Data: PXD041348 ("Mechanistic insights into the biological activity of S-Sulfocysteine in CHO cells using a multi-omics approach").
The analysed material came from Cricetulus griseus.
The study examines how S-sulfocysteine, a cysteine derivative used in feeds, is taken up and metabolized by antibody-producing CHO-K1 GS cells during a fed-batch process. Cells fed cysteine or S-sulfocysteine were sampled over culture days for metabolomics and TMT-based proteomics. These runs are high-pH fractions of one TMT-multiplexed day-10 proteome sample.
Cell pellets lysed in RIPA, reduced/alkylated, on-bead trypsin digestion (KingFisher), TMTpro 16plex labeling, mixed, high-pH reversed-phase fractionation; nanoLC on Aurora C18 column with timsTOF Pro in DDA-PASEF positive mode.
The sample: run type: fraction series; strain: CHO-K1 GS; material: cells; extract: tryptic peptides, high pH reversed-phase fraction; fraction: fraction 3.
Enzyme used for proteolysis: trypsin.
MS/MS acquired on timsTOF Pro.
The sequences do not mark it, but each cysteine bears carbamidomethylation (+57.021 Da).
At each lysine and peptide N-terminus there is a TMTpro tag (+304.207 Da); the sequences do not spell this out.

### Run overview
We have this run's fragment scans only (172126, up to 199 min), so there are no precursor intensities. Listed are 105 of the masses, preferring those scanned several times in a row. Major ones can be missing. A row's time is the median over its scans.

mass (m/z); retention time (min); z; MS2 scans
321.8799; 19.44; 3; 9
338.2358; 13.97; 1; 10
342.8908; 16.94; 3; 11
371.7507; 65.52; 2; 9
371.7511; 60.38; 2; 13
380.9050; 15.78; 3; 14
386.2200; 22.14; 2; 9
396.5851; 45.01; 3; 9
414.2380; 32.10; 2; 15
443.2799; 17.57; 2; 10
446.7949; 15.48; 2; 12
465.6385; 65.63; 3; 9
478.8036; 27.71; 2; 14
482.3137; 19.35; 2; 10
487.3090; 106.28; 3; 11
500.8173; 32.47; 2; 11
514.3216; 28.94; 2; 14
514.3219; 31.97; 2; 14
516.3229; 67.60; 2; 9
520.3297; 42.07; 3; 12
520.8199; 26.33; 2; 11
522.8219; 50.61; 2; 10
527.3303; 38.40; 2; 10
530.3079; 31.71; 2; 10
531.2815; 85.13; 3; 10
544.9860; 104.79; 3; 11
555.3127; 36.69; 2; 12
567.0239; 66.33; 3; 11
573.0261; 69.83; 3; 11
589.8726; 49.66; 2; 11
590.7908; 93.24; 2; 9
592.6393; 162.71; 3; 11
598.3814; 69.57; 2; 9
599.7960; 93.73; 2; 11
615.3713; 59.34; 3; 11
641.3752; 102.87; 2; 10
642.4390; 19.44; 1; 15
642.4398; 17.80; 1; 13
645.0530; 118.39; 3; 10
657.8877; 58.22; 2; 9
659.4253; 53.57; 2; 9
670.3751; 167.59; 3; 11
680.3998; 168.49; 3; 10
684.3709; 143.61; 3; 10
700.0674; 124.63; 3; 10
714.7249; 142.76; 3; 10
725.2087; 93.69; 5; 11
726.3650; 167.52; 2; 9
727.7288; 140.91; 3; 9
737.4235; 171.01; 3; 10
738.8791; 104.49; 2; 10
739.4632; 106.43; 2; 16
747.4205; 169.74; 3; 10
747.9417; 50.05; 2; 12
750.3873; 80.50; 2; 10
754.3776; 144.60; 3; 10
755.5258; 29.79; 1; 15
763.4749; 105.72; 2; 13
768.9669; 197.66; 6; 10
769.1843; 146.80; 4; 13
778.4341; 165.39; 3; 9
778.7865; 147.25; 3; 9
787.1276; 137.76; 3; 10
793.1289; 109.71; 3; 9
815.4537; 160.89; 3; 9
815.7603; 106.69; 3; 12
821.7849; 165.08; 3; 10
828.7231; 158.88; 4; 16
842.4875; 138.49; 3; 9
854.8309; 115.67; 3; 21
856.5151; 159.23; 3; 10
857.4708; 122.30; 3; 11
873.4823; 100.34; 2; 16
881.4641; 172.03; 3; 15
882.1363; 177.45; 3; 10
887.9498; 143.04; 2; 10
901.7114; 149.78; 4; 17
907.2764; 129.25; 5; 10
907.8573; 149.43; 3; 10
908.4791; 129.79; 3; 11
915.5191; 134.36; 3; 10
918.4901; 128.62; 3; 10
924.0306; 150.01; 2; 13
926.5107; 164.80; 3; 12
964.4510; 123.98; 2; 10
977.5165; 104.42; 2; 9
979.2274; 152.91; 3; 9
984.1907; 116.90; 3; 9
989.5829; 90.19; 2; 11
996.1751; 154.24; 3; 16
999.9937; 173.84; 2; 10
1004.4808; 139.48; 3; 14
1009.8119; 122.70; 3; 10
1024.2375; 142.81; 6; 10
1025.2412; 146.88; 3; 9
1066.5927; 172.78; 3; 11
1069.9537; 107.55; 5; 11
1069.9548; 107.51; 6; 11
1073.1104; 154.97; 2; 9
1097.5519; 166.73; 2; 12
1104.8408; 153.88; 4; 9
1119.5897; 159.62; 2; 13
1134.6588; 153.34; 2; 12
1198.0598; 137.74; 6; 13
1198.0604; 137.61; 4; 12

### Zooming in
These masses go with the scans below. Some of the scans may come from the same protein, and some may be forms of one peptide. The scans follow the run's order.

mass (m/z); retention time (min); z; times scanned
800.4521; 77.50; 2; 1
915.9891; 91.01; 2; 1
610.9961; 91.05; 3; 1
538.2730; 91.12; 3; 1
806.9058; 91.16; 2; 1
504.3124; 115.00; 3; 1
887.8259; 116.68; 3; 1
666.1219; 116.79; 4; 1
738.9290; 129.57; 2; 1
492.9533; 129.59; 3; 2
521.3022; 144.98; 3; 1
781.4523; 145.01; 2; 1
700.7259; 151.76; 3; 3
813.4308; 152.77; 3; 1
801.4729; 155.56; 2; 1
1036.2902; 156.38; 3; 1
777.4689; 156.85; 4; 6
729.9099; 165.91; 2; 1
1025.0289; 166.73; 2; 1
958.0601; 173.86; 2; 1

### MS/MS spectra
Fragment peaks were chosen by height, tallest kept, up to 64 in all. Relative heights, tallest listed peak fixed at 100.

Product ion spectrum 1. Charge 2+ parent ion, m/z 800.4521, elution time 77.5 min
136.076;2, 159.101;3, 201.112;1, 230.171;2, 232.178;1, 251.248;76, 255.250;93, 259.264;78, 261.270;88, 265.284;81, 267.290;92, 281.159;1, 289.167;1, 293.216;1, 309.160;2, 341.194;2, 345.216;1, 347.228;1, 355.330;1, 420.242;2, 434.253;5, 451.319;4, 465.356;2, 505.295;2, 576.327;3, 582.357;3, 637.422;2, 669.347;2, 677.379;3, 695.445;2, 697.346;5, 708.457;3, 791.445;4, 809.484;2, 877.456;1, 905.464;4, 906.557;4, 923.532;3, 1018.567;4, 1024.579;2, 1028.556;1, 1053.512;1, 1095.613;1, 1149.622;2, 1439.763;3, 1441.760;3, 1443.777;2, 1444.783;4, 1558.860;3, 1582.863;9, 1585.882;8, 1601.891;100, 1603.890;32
Assignment: EAATNNLMK [90%]
Fragment assignments: 434.25 [b1], 451.32 [y1], 505.30 [b2], 576.33 [b3], 582.36 [y2], 677.38 [b4], 695.45 [y3], 791.45 [precursor-H2O++], 809.48 [y4], 905.46 [b6], 923.53 [y5], 1024.58 [y6], 1095.61 [y7], 1149.62 [y8-NH3]

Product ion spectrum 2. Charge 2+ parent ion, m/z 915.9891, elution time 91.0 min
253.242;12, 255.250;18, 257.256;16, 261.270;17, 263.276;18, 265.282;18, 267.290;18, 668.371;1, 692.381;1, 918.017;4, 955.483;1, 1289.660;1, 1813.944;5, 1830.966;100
Assignment: CINALSEACGK [80%]
Fragment assignments: 668.37 [y3], 692.38 [b3], 955.48 [y6], 1830.97 [precursor]

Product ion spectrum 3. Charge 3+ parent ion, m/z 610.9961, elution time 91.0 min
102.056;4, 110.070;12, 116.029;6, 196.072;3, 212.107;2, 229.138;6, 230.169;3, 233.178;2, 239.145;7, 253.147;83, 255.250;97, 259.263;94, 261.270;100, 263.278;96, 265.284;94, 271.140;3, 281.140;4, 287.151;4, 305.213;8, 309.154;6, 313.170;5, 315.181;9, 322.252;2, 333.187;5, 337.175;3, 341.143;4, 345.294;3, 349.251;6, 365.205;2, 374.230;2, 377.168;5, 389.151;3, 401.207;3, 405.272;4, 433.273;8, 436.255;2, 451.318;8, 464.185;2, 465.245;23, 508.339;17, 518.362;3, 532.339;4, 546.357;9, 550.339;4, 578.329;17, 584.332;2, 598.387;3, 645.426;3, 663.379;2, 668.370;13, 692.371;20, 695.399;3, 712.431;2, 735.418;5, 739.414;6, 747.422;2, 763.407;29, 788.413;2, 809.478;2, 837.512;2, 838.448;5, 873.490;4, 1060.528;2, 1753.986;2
Assignment: CINALSEACGK [99%]
Fragment assignments: 102.06 [immonium E], 305.21 [intact tag], 451.32 [y1], 465.25 [b1], 508.34 [y2], 550.34 [a2], 578.33 [b2], 668.37 [y3], 692.37 [b3], 735.42 [a4], 739.41 [y4], 763.41 [b4]

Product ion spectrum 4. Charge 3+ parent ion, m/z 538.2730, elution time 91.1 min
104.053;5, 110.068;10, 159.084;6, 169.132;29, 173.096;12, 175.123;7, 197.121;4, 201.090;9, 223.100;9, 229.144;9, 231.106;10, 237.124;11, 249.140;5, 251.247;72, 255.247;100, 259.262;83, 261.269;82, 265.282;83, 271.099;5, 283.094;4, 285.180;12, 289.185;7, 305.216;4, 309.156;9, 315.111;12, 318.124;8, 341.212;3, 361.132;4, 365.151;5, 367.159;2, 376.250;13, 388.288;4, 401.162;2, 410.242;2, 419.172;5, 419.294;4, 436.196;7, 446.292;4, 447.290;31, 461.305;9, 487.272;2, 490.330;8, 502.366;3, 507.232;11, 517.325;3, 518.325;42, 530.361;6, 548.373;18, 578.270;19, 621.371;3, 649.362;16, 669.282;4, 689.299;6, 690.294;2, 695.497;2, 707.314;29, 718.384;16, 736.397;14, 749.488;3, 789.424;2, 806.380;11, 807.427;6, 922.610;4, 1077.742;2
Assignment: AAAMSAVEAATCR [99%]
Fragment assignments: 104.05 [immonium M], 305.22 [intact tag], 318.12 [y2-NH3], 376.25 [b1], 419.17 [y3-NH3], 419.29 [a2], 436.20 [y3], 447.29 [b2], 490.33 [a3], 507.23 [y4], 518.33 [b3], 578.27 [y5], 621.37 [a4], 649.36 [b4], 689.30 [y6-H2O], 707.31 [y6], 718.38 [b5-H2O], 736.40 [b5], 789.42 [b6-H2O], 806.38 [y7], 807.43 [b6]

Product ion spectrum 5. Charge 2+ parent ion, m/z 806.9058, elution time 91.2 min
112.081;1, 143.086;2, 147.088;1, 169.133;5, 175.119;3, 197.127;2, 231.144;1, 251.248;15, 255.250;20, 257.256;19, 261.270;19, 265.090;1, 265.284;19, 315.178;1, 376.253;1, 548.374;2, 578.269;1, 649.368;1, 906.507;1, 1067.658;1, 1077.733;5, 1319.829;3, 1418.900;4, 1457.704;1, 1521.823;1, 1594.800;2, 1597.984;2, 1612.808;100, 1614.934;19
The same neutral mass as scan 4, in a different charge state and at about the same time. Shared peaks include scan 4's b1, b4 and y5.
Assignment: AAAMSAVEAATCR [90%]
Fragment assignments: 175.12 [y1], 376.25 [b1], 578.27 [y5], 649.37 [b4], 906.51 [b7], 1612.81 [precursor]

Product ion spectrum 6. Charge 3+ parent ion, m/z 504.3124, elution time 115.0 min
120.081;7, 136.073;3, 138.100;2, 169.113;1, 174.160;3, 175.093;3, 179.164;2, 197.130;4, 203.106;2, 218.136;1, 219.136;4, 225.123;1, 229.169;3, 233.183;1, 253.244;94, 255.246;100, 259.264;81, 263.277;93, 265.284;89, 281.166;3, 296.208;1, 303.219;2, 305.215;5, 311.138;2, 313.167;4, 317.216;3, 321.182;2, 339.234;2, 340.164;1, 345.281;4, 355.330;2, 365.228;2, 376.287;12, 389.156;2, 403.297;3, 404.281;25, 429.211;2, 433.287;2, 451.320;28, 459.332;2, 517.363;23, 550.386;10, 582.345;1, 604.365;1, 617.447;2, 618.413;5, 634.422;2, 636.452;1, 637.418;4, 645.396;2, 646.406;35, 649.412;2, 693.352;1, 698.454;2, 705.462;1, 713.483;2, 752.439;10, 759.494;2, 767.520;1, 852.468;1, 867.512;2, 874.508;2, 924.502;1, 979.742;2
Assignment: VLELDSVK [99%]
Fragment assignments: 305.22 [intact tag], 376.29 [a1], 404.28 [b1], 451.32 [y1], 517.36 [b2], 550.39 [y2], 618.41 [a3], 637.42 [y3], 646.41 [b3], 752.44 [y4], 759.49 [b4], 874.51 [b5]

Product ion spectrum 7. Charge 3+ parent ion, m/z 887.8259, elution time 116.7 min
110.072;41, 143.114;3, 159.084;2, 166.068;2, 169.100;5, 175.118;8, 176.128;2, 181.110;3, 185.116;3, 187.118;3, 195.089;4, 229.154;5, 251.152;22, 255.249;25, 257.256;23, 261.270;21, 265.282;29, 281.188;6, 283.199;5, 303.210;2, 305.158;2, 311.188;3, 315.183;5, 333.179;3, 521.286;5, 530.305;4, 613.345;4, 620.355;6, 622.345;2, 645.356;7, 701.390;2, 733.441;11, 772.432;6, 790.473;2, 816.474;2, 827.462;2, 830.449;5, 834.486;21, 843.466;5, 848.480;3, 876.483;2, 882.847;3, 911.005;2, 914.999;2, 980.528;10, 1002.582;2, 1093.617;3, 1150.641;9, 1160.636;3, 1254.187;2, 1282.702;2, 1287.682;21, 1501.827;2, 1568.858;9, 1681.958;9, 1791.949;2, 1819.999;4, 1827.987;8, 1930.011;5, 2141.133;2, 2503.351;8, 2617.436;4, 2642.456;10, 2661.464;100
Assignment: TDVLTPAGTTIHGLHALEQGGLR [99%]
Fragment assignments: 110.07 [immonium H], 175.12 [y1], 521.29 [b2], 530.31 [y5], 620.36 [b3], 733.44 [b4], 772.43 [y7], 816.47 [b5-H2O], 830.45 [y16++], 834.49 [b5], 843.47 [y8], 980.53 [y9], 1002.58 [b7], 1093.62 [y10], 1150.64 [y11], 1160.64 [b9], 1287.68 [y12], 1501.83 [y14], 1568.86 [b13], 1681.96 [b14], 1827.99 [y18], 2661.46 [precursor]

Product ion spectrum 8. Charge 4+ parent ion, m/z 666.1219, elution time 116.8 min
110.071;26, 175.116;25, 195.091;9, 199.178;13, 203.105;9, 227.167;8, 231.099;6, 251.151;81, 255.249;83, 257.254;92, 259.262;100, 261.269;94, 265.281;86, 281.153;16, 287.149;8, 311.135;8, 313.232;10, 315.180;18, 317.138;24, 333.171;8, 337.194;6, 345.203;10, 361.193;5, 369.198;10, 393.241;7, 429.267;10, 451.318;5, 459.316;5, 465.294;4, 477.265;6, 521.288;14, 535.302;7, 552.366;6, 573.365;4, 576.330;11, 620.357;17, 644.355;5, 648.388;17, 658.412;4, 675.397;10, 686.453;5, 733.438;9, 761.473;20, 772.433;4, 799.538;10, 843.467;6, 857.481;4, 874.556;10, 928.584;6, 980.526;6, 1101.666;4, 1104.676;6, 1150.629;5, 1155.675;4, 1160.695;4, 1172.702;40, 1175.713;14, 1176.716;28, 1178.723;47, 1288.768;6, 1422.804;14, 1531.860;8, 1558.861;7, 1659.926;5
Same neutral mass as scan 7, in a different charge state and at about the same time. The peaks in common include that scan's b2, b3, b4, y1, y7, y8, y9 and y11.
Assignment: TDVLTPAGTTIHGLHALEQGGLR [90%]
Fragment assignments: 110.07 [immonium H], 175.12 [y1], 521.29 [b2], 620.36 [b3], 644.36 [y12++], 733.44 [b4], 772.43 [y7], 843.47 [y8], 980.53 [y9], 1150.63 [y11]

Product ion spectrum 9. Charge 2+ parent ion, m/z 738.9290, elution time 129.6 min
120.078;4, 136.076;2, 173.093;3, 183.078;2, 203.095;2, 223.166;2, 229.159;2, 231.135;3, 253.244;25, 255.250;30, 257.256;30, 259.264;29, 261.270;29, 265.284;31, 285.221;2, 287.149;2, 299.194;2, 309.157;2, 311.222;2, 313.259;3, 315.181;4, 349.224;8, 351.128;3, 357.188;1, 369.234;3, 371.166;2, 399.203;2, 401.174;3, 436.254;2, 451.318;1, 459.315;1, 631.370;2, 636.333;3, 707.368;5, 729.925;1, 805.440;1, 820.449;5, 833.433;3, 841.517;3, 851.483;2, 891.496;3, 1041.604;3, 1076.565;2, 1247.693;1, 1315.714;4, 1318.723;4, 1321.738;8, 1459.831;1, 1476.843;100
Assignment: MAEAIAQGLIR [90%]
Fragment assignments: 436.25 [b1], 636.33 [b3], 707.37 [b4], 729.93 [precursor-H2O++], 820.45 [b5], 841.52 [y8], 891.50 [b6], 1041.60 [y10], 1076.57 [b8], 1476.84 [precursor]

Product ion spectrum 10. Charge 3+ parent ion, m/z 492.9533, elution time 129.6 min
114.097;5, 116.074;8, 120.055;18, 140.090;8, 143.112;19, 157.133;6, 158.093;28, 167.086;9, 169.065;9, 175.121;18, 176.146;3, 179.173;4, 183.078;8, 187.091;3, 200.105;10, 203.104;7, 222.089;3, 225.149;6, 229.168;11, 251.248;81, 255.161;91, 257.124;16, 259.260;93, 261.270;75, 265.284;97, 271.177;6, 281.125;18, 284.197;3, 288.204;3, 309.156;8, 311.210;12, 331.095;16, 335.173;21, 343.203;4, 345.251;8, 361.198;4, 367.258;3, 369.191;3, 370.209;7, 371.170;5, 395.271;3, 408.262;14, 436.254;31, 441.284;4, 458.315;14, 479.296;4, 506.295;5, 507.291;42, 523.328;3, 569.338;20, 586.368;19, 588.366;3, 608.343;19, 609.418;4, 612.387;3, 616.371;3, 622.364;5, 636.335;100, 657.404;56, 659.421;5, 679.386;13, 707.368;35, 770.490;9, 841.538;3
The same neutral mass as scan 9, in a different charge state and at about the same time. Recurring here: scan 9's b1, b3 and b4.
Assignment: MAEAIAQGLIR [99%]
Fragment assignments: 158.09 [y1-NH3], 175.12 [y1], 257.12 [int AQG], 271.18 [y2-NH3], 284.20 [int GLI], 288.20 [y2], 370.21 [int IAQG], 408.26 [a1], 436.25 [b1], 441.28 [y4-NH3], 458.32 [y4], 479.30 [a2], 507.29 [b2], 569.34 [y5-NH3], 586.37 [y5], 608.34 [a3], 636.34 [b3], 657.40 [y6], 707.37 [b4], 770.49 [y7], 841.54 [y8]

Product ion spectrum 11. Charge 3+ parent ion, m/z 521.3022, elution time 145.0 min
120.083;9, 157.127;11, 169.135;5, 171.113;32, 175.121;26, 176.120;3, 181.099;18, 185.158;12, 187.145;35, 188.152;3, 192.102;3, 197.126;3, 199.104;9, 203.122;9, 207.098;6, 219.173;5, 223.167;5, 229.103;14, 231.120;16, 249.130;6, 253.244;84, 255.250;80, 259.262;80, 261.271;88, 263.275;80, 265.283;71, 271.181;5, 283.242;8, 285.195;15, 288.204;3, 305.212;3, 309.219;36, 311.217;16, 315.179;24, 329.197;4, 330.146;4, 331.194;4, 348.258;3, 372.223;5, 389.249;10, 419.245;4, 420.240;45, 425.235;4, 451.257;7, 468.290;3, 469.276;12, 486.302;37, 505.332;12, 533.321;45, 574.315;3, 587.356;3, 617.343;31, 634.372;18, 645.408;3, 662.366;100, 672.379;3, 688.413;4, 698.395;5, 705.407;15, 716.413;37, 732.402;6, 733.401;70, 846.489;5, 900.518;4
Assignment: DLEALVMPTLR [99%]
Fragment assignments: 175.12 [y1], 271.18 [y2-NH3], 288.20 [y2], 305.21 [intact tag], 330.15 [int MPT], 372.22 [y3-NH3], 389.25 [y3], 420.24 [b1], 468.29 [y4-H2O], 469.28 [y4-NH3], 486.30 [y4], 505.33 [a2], 533.32 [b2], 617.34 [y5], 634.37 [a3], 662.37 [b3], 698.40 [y6-H2O], 705.41 [a4], 716.41 [y6], 733.40 [b4], 846.49 [b5], 900.52 [y8]

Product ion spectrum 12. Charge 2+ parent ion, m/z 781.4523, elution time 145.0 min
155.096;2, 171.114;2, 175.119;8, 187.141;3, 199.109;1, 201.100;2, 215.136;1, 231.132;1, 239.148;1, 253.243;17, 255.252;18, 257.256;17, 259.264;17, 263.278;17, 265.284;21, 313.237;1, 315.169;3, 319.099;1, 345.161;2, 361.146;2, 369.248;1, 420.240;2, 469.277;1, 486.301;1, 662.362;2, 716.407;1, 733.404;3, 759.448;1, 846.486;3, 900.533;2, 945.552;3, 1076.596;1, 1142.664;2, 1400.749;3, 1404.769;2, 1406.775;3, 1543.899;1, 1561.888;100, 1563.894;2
The same neutral mass as scan 11, at another charge and at about the same time. Shared peaks include scan 11's b1, b3, b4, b5, y1, y4, y6 and y8.
Assignment: DLEALVMPTLR [90%]
Fragment assignments: 175.12 [y1], 420.24 [b1], 469.28 [y4-NH3], 486.30 [y4], 662.36 [b3], 716.41 [y6], 733.40 [b4], 846.49 [b5], 900.53 [y8], 945.55 [b6], 1076.60 [b7], 1142.66 [y10], 1561.89 [precursor]

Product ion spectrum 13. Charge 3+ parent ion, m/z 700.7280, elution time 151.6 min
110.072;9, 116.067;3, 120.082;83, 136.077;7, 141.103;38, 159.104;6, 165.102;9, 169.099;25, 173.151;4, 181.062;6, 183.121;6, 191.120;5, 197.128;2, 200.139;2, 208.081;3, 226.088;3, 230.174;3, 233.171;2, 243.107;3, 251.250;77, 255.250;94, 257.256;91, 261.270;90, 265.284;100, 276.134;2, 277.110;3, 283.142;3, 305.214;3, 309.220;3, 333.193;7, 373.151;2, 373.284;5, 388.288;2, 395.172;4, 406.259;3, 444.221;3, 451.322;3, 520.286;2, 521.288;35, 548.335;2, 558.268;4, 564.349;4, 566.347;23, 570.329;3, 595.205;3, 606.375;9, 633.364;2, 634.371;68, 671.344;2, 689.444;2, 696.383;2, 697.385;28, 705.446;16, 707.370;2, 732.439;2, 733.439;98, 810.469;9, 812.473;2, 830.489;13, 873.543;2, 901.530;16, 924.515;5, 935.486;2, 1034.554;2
Assignment: TDLVPAFQNLMKD [99%]
Fragment assignments: 120.08 [immonium F], 305.21 [intact tag], 406.26 [b1], 444.22 [int PAFQ], 521.29 [b2], 548.34 [y2-H2O], 558.27 [int PAFQN], 566.35 [y2], 606.38 [a3], 634.37 [b3], 671.34 [int PAFQNL], 697.39 [y3], 705.45 [a4], 733.44 [b4], 810.47 [y4], 812.47 [b5-H2O], 830.49 [b5], 901.53 [b6], 924.52 [y5], 1034.55 [y6-H2O]

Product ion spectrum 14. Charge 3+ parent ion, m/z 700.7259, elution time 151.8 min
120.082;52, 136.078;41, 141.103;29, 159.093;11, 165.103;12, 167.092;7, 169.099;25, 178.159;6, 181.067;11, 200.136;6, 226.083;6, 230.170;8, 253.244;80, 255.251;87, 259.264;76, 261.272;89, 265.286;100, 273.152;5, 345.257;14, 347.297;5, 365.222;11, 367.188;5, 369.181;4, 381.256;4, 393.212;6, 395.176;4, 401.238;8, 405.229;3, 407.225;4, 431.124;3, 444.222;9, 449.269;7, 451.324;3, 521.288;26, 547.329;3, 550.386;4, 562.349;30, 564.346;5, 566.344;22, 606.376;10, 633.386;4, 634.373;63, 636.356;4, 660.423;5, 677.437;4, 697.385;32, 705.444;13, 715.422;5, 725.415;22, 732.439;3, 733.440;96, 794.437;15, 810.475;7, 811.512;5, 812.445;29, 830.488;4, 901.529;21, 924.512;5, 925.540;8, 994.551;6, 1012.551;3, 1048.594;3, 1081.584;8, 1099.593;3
The same precursor as scan 13 and at about the same time. The peaks in common include that scan's b3, b4, b5, b6, y2, y3, y4 and y5.
Assignment: TDLVPAFQNLMKD [99%]
Fragment assignments: 120.08 [immonium F], 444.22 [int PAFQ], 521.29 [b2], 566.34 [y2], 606.38 [a3], 634.37 [b3], 677.44 [int LMK], 697.39 [y3], 705.44 [a4], 715.42 [b4-H2O], 733.44 [b4], 810.48 [y4], 830.49 [b5], 901.53 [b6], 924.51 [y5], 1048.59 [b7]

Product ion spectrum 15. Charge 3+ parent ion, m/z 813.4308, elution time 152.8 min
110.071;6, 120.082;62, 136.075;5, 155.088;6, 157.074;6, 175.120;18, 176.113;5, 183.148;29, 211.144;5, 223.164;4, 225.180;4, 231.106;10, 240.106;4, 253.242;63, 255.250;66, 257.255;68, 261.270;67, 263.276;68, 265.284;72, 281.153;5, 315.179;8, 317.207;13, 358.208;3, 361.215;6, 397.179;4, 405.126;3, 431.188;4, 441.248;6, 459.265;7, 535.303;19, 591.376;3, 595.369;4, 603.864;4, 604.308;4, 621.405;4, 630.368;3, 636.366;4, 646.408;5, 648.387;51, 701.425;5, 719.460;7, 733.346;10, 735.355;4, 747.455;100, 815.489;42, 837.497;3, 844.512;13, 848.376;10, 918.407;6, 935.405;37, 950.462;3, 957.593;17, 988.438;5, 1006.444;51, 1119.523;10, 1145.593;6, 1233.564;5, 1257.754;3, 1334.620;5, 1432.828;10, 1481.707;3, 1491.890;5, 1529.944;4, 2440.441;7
Assignment: TEIVPLFTNLASDEQDSVR [99%]
Fragment assignments: 120.08 [immonium F], 175.12 [y1], 361.22 [y3], 535.30 [b2], 604.31 [y5], 630.37 [b3-H2O], 648.39 [b3], 719.46 [a4], 733.35 [y6], 747.46 [b4], 844.51 [b5], 848.38 [y7], 935.41 [y8], 957.59 [b6], 988.44 [y9-H2O], 1006.44 [y9], 1119.52 [y10], 1233.56 [y11], 1334.62 [y12], 1432.83 [b10], 1481.71 [y13]

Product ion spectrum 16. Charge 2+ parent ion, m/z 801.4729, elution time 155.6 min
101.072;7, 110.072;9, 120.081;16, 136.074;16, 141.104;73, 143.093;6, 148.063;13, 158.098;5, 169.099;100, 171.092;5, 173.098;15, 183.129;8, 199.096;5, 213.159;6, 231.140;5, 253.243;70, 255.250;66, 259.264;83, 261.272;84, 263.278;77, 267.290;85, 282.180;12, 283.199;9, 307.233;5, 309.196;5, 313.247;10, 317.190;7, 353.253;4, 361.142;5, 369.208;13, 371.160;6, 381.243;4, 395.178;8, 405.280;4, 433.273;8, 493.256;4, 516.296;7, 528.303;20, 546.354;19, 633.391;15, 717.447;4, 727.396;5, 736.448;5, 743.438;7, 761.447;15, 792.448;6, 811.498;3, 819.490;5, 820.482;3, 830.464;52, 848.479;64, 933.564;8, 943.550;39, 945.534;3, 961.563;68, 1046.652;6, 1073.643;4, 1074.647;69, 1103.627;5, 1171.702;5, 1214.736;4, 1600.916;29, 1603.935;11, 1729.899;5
Assignment: QLSQSLLPAIVE [99%]
Fragment assignments: 101.07 [immonium Q], 148.06 [y1], 282.18 [int LPA], 405.28 [a1], 433.27 [b1], 528.30 [y5], 546.35 [b2], 633.39 [b3], 743.44 [b4-H2O], 761.45 [b4], 820.48 [a5], 830.46 [b5-H2O], 848.48 [b5], 933.56 [a6], 943.55 [b6-H2O], 961.56 [b6], 1046.65 [a7], 1074.65 [b7], 1171.70 [b8]

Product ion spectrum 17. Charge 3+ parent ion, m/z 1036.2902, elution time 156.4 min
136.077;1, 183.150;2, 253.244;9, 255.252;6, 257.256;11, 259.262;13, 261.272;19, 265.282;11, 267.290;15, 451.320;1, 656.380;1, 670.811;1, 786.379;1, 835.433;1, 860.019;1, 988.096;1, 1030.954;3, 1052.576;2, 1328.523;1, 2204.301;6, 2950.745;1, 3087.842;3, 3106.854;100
Assignment: IGPILDNSTLQSEVKPILEK [60%]
Fragment assignments: 451.32 [y1], 988.10 [y12-H2O++], 2204.30 [b15], 3106.85 [precursor]

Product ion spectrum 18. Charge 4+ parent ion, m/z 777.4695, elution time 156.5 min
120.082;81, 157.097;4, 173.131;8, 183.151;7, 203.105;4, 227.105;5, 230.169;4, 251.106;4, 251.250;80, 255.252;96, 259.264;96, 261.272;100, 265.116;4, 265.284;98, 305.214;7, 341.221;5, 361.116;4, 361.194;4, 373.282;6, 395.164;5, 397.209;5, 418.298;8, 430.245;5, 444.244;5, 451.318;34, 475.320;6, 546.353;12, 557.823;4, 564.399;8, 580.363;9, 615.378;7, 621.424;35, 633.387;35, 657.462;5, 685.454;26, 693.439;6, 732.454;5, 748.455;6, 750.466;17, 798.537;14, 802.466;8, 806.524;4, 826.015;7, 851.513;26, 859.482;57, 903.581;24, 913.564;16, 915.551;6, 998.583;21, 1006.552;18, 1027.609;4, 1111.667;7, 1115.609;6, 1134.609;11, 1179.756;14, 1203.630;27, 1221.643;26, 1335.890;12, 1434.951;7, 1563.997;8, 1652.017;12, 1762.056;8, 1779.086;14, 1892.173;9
Assignment: IGPILDNSTLQSEVKPILEK [99%]
Fragment assignments: 305.21 [intact tag], 418.30 [b1], 451.32 [y1], 475.32 [b2], 580.36 [y2], 657.46 [a4], 685.45 [b4], 693.44 [y3], 798.54 [b5], 806.52 [y4], 826.02 [y9++], 903.58 [y5], 913.56 [b6], 1027.61 [b7], 1335.89 [y6], 1434.95 [y7], 1564.00 [y8], 1762.06 [y10-NH3], 1779.09 [y10], 1892.17 [y11]
Further peaks fit a co-eluting peptide: LQSPEFQSLFTEGLK, 3+, precursor 778.10. Ions: 546.35 [b2], 564.40 [y2], 621.42 [y3], 633.39 [b3], 750.47 [y4], 851.51 [y5], 859.48 [b5], 998.58 [y6], 1006.55 [b6], 1111.67 [y7], 1134.61 [b7], 1221.64 [b8]

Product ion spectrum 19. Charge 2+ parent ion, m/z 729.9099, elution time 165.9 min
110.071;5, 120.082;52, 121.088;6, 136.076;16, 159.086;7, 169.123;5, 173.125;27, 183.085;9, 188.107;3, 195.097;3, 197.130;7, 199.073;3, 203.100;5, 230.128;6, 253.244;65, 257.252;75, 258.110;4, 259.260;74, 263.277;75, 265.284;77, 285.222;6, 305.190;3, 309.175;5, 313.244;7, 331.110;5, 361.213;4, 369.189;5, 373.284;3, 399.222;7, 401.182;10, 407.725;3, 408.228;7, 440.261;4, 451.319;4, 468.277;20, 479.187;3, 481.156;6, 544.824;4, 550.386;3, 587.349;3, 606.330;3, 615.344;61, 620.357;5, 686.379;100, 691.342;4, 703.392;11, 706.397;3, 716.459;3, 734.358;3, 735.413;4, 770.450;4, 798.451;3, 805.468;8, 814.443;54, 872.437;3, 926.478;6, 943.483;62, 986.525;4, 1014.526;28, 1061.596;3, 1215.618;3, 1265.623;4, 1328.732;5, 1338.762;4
Assignment: YFAQEALTVL [95%]
Fragment assignments: 120.08 [immonium F], 136.08 [immonium Y], 468.28 [b1], 587.35 [a2], 615.34 [b2], 686.38 [b3], 814.44 [b4], 943.48 [b5], 986.53 [a6], 1014.53 [b6]

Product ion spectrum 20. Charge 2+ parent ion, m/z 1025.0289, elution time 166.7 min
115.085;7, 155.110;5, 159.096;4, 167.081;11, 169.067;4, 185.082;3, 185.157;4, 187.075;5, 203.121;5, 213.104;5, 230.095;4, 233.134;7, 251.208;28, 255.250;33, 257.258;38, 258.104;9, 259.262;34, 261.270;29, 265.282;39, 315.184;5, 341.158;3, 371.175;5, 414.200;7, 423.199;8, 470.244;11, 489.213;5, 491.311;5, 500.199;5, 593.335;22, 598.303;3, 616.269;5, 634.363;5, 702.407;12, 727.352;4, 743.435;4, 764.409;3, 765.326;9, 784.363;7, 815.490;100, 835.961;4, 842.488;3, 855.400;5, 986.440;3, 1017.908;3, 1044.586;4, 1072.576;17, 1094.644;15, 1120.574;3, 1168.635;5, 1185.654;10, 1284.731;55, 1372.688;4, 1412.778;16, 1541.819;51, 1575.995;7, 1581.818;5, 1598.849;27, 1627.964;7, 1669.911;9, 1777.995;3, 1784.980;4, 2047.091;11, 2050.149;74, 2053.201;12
Assignment: VSPNLPCIVQEGAMVM [99%]
Fragment assignments: 371.18 [int LPC], 470.24 [int PCIV], 491.31 [b2], 598.30 [int PCIVQ], 702.41 [b4], 765.33 [y7], 815.49 [b5], 1072.58 [b7], 1168.64 [b8-NH3], 1185.65 [b8], 1284.73 [b9], 1412.78 [b10], 1541.82 [b11], 1581.82 [b12-NH3], 1598.85 [b12], 1669.91 [b13]

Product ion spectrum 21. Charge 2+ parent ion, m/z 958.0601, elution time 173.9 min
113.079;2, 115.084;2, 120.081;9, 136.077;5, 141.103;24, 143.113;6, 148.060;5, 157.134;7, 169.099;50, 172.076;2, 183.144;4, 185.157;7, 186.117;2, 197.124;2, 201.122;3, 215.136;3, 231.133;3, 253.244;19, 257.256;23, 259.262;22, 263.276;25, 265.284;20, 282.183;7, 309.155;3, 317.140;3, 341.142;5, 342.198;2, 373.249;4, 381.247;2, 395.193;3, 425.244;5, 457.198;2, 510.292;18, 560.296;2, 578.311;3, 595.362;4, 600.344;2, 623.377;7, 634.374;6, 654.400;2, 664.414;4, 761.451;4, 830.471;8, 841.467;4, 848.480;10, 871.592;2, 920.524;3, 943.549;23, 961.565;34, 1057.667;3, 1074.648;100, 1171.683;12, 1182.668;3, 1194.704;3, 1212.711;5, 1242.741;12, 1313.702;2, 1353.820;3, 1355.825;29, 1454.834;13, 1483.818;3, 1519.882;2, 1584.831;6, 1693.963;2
Against scan 16, the neutral mass is about 313.17 Da heavier. The peaks in common include that scan's b4, b5, b6, b7 and y1. Moved by the same mass: that scan's y5 to 841.47 (y8 here).
Assignment: QLSQSLLPAIVELAE [98%]
Fragment assignments: 148.06 [y1], 282.18 [int LPA], 381.25 [int PAIV], 510.29 [int PAIVE], 560.30 [y5], 623.38 [int PAIVEL], 761.45 [b4], 830.47 [b5-H2O], 841.47 [y8], 848.48 [b5], 943.55 [b6-H2O], 961.57 [b6], 1074.65 [b7], 1242.74 [b9], 1355.83 [b10]

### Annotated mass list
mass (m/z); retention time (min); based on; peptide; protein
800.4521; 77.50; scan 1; EAATNNLMK; a variant or close relative of Ppp2r1a
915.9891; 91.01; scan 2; CINALSEACGK (uncertain); a variant or close relative of Ppp2r1a, if the peptide is right
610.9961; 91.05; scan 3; CINALSEACGK; a variant or close relative of Ppp2r1a
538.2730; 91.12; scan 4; AAAMSAVEAATCR; Pyrroline-5-carboxylate reductase 3 (A0A061IHT0)
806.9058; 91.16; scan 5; AAAMSAVEAATCR; Pyrroline-5-carboxylate reductase 3 (A0A061IHT0)
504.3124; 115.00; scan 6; VLELDSVK; a variant or close relative of Ppp2r1a
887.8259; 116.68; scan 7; TDVLTPAGTTIHGLHALEQGGLR; Pyrroline-5-carboxylate reductase 3 (A0A061IHT0)
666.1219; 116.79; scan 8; TDVLTPAGTTIHGLHALEQGGLR; Pyrroline-5-carboxylate reductase 3 (A0A061IHT0)
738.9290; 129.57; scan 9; MAEAIAQGLIR; Pyrroline-5-carboxylate reductase 3 (A0A061IHT0)
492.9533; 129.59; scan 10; MAEAIAQGLIR; Pyrroline-5-carboxylate reductase 3 (A0A061IHT0)
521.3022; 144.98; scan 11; DLEALVMPTLR; Ppp2r1a
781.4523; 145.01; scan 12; DLEALVMPTLR; Ppp2r1a
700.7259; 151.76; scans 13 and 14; TDLVPAFQNLMKD; Ppp2r1a
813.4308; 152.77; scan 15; TEIVPLFTNLASDEQDSVR; a variant or close relative of Ppp2r1a
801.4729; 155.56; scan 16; QLSQSLLPAIVE; Ppp2r1a
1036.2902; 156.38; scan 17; IGPILDNSTLQSEVKPILEK (uncertain); Ppp2r1a, if the peptide is right
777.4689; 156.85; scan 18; IGPILDNSTLQSEVKPILEK; Ppp2r1a
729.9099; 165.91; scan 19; YFAQEALTVL; Ppp2r1a
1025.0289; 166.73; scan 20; VSPNLPCIVQEGAMVM; Pyrroline-5-carboxylate reductase 3 (A0A061IHT0)
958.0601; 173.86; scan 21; QLSQSLLPAIVELAE; Ppp2r1a

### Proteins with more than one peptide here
- Scans 1, 3, 6, 11, 12, 13, 14, 15, 16, 18, 19 and 21: 10 peptides of Serine/threonine-protein phosphatase 2A 65 kDa regulatory subunit A alpha isoform isoform X2 (Ppp2r1a, A0A3L7IA09) or of its close relatives. Scans 2 and 17 may belong here too.
- Scans 4, 5, 7, 8, 9, 10 and 20: 4 peptides of Pyrroline-5-carboxylate reductase 3 (H671_2g6372, A0A061IHT0). These scans cover residues 19-29, 144-159 and 253-288 of its 295 residues.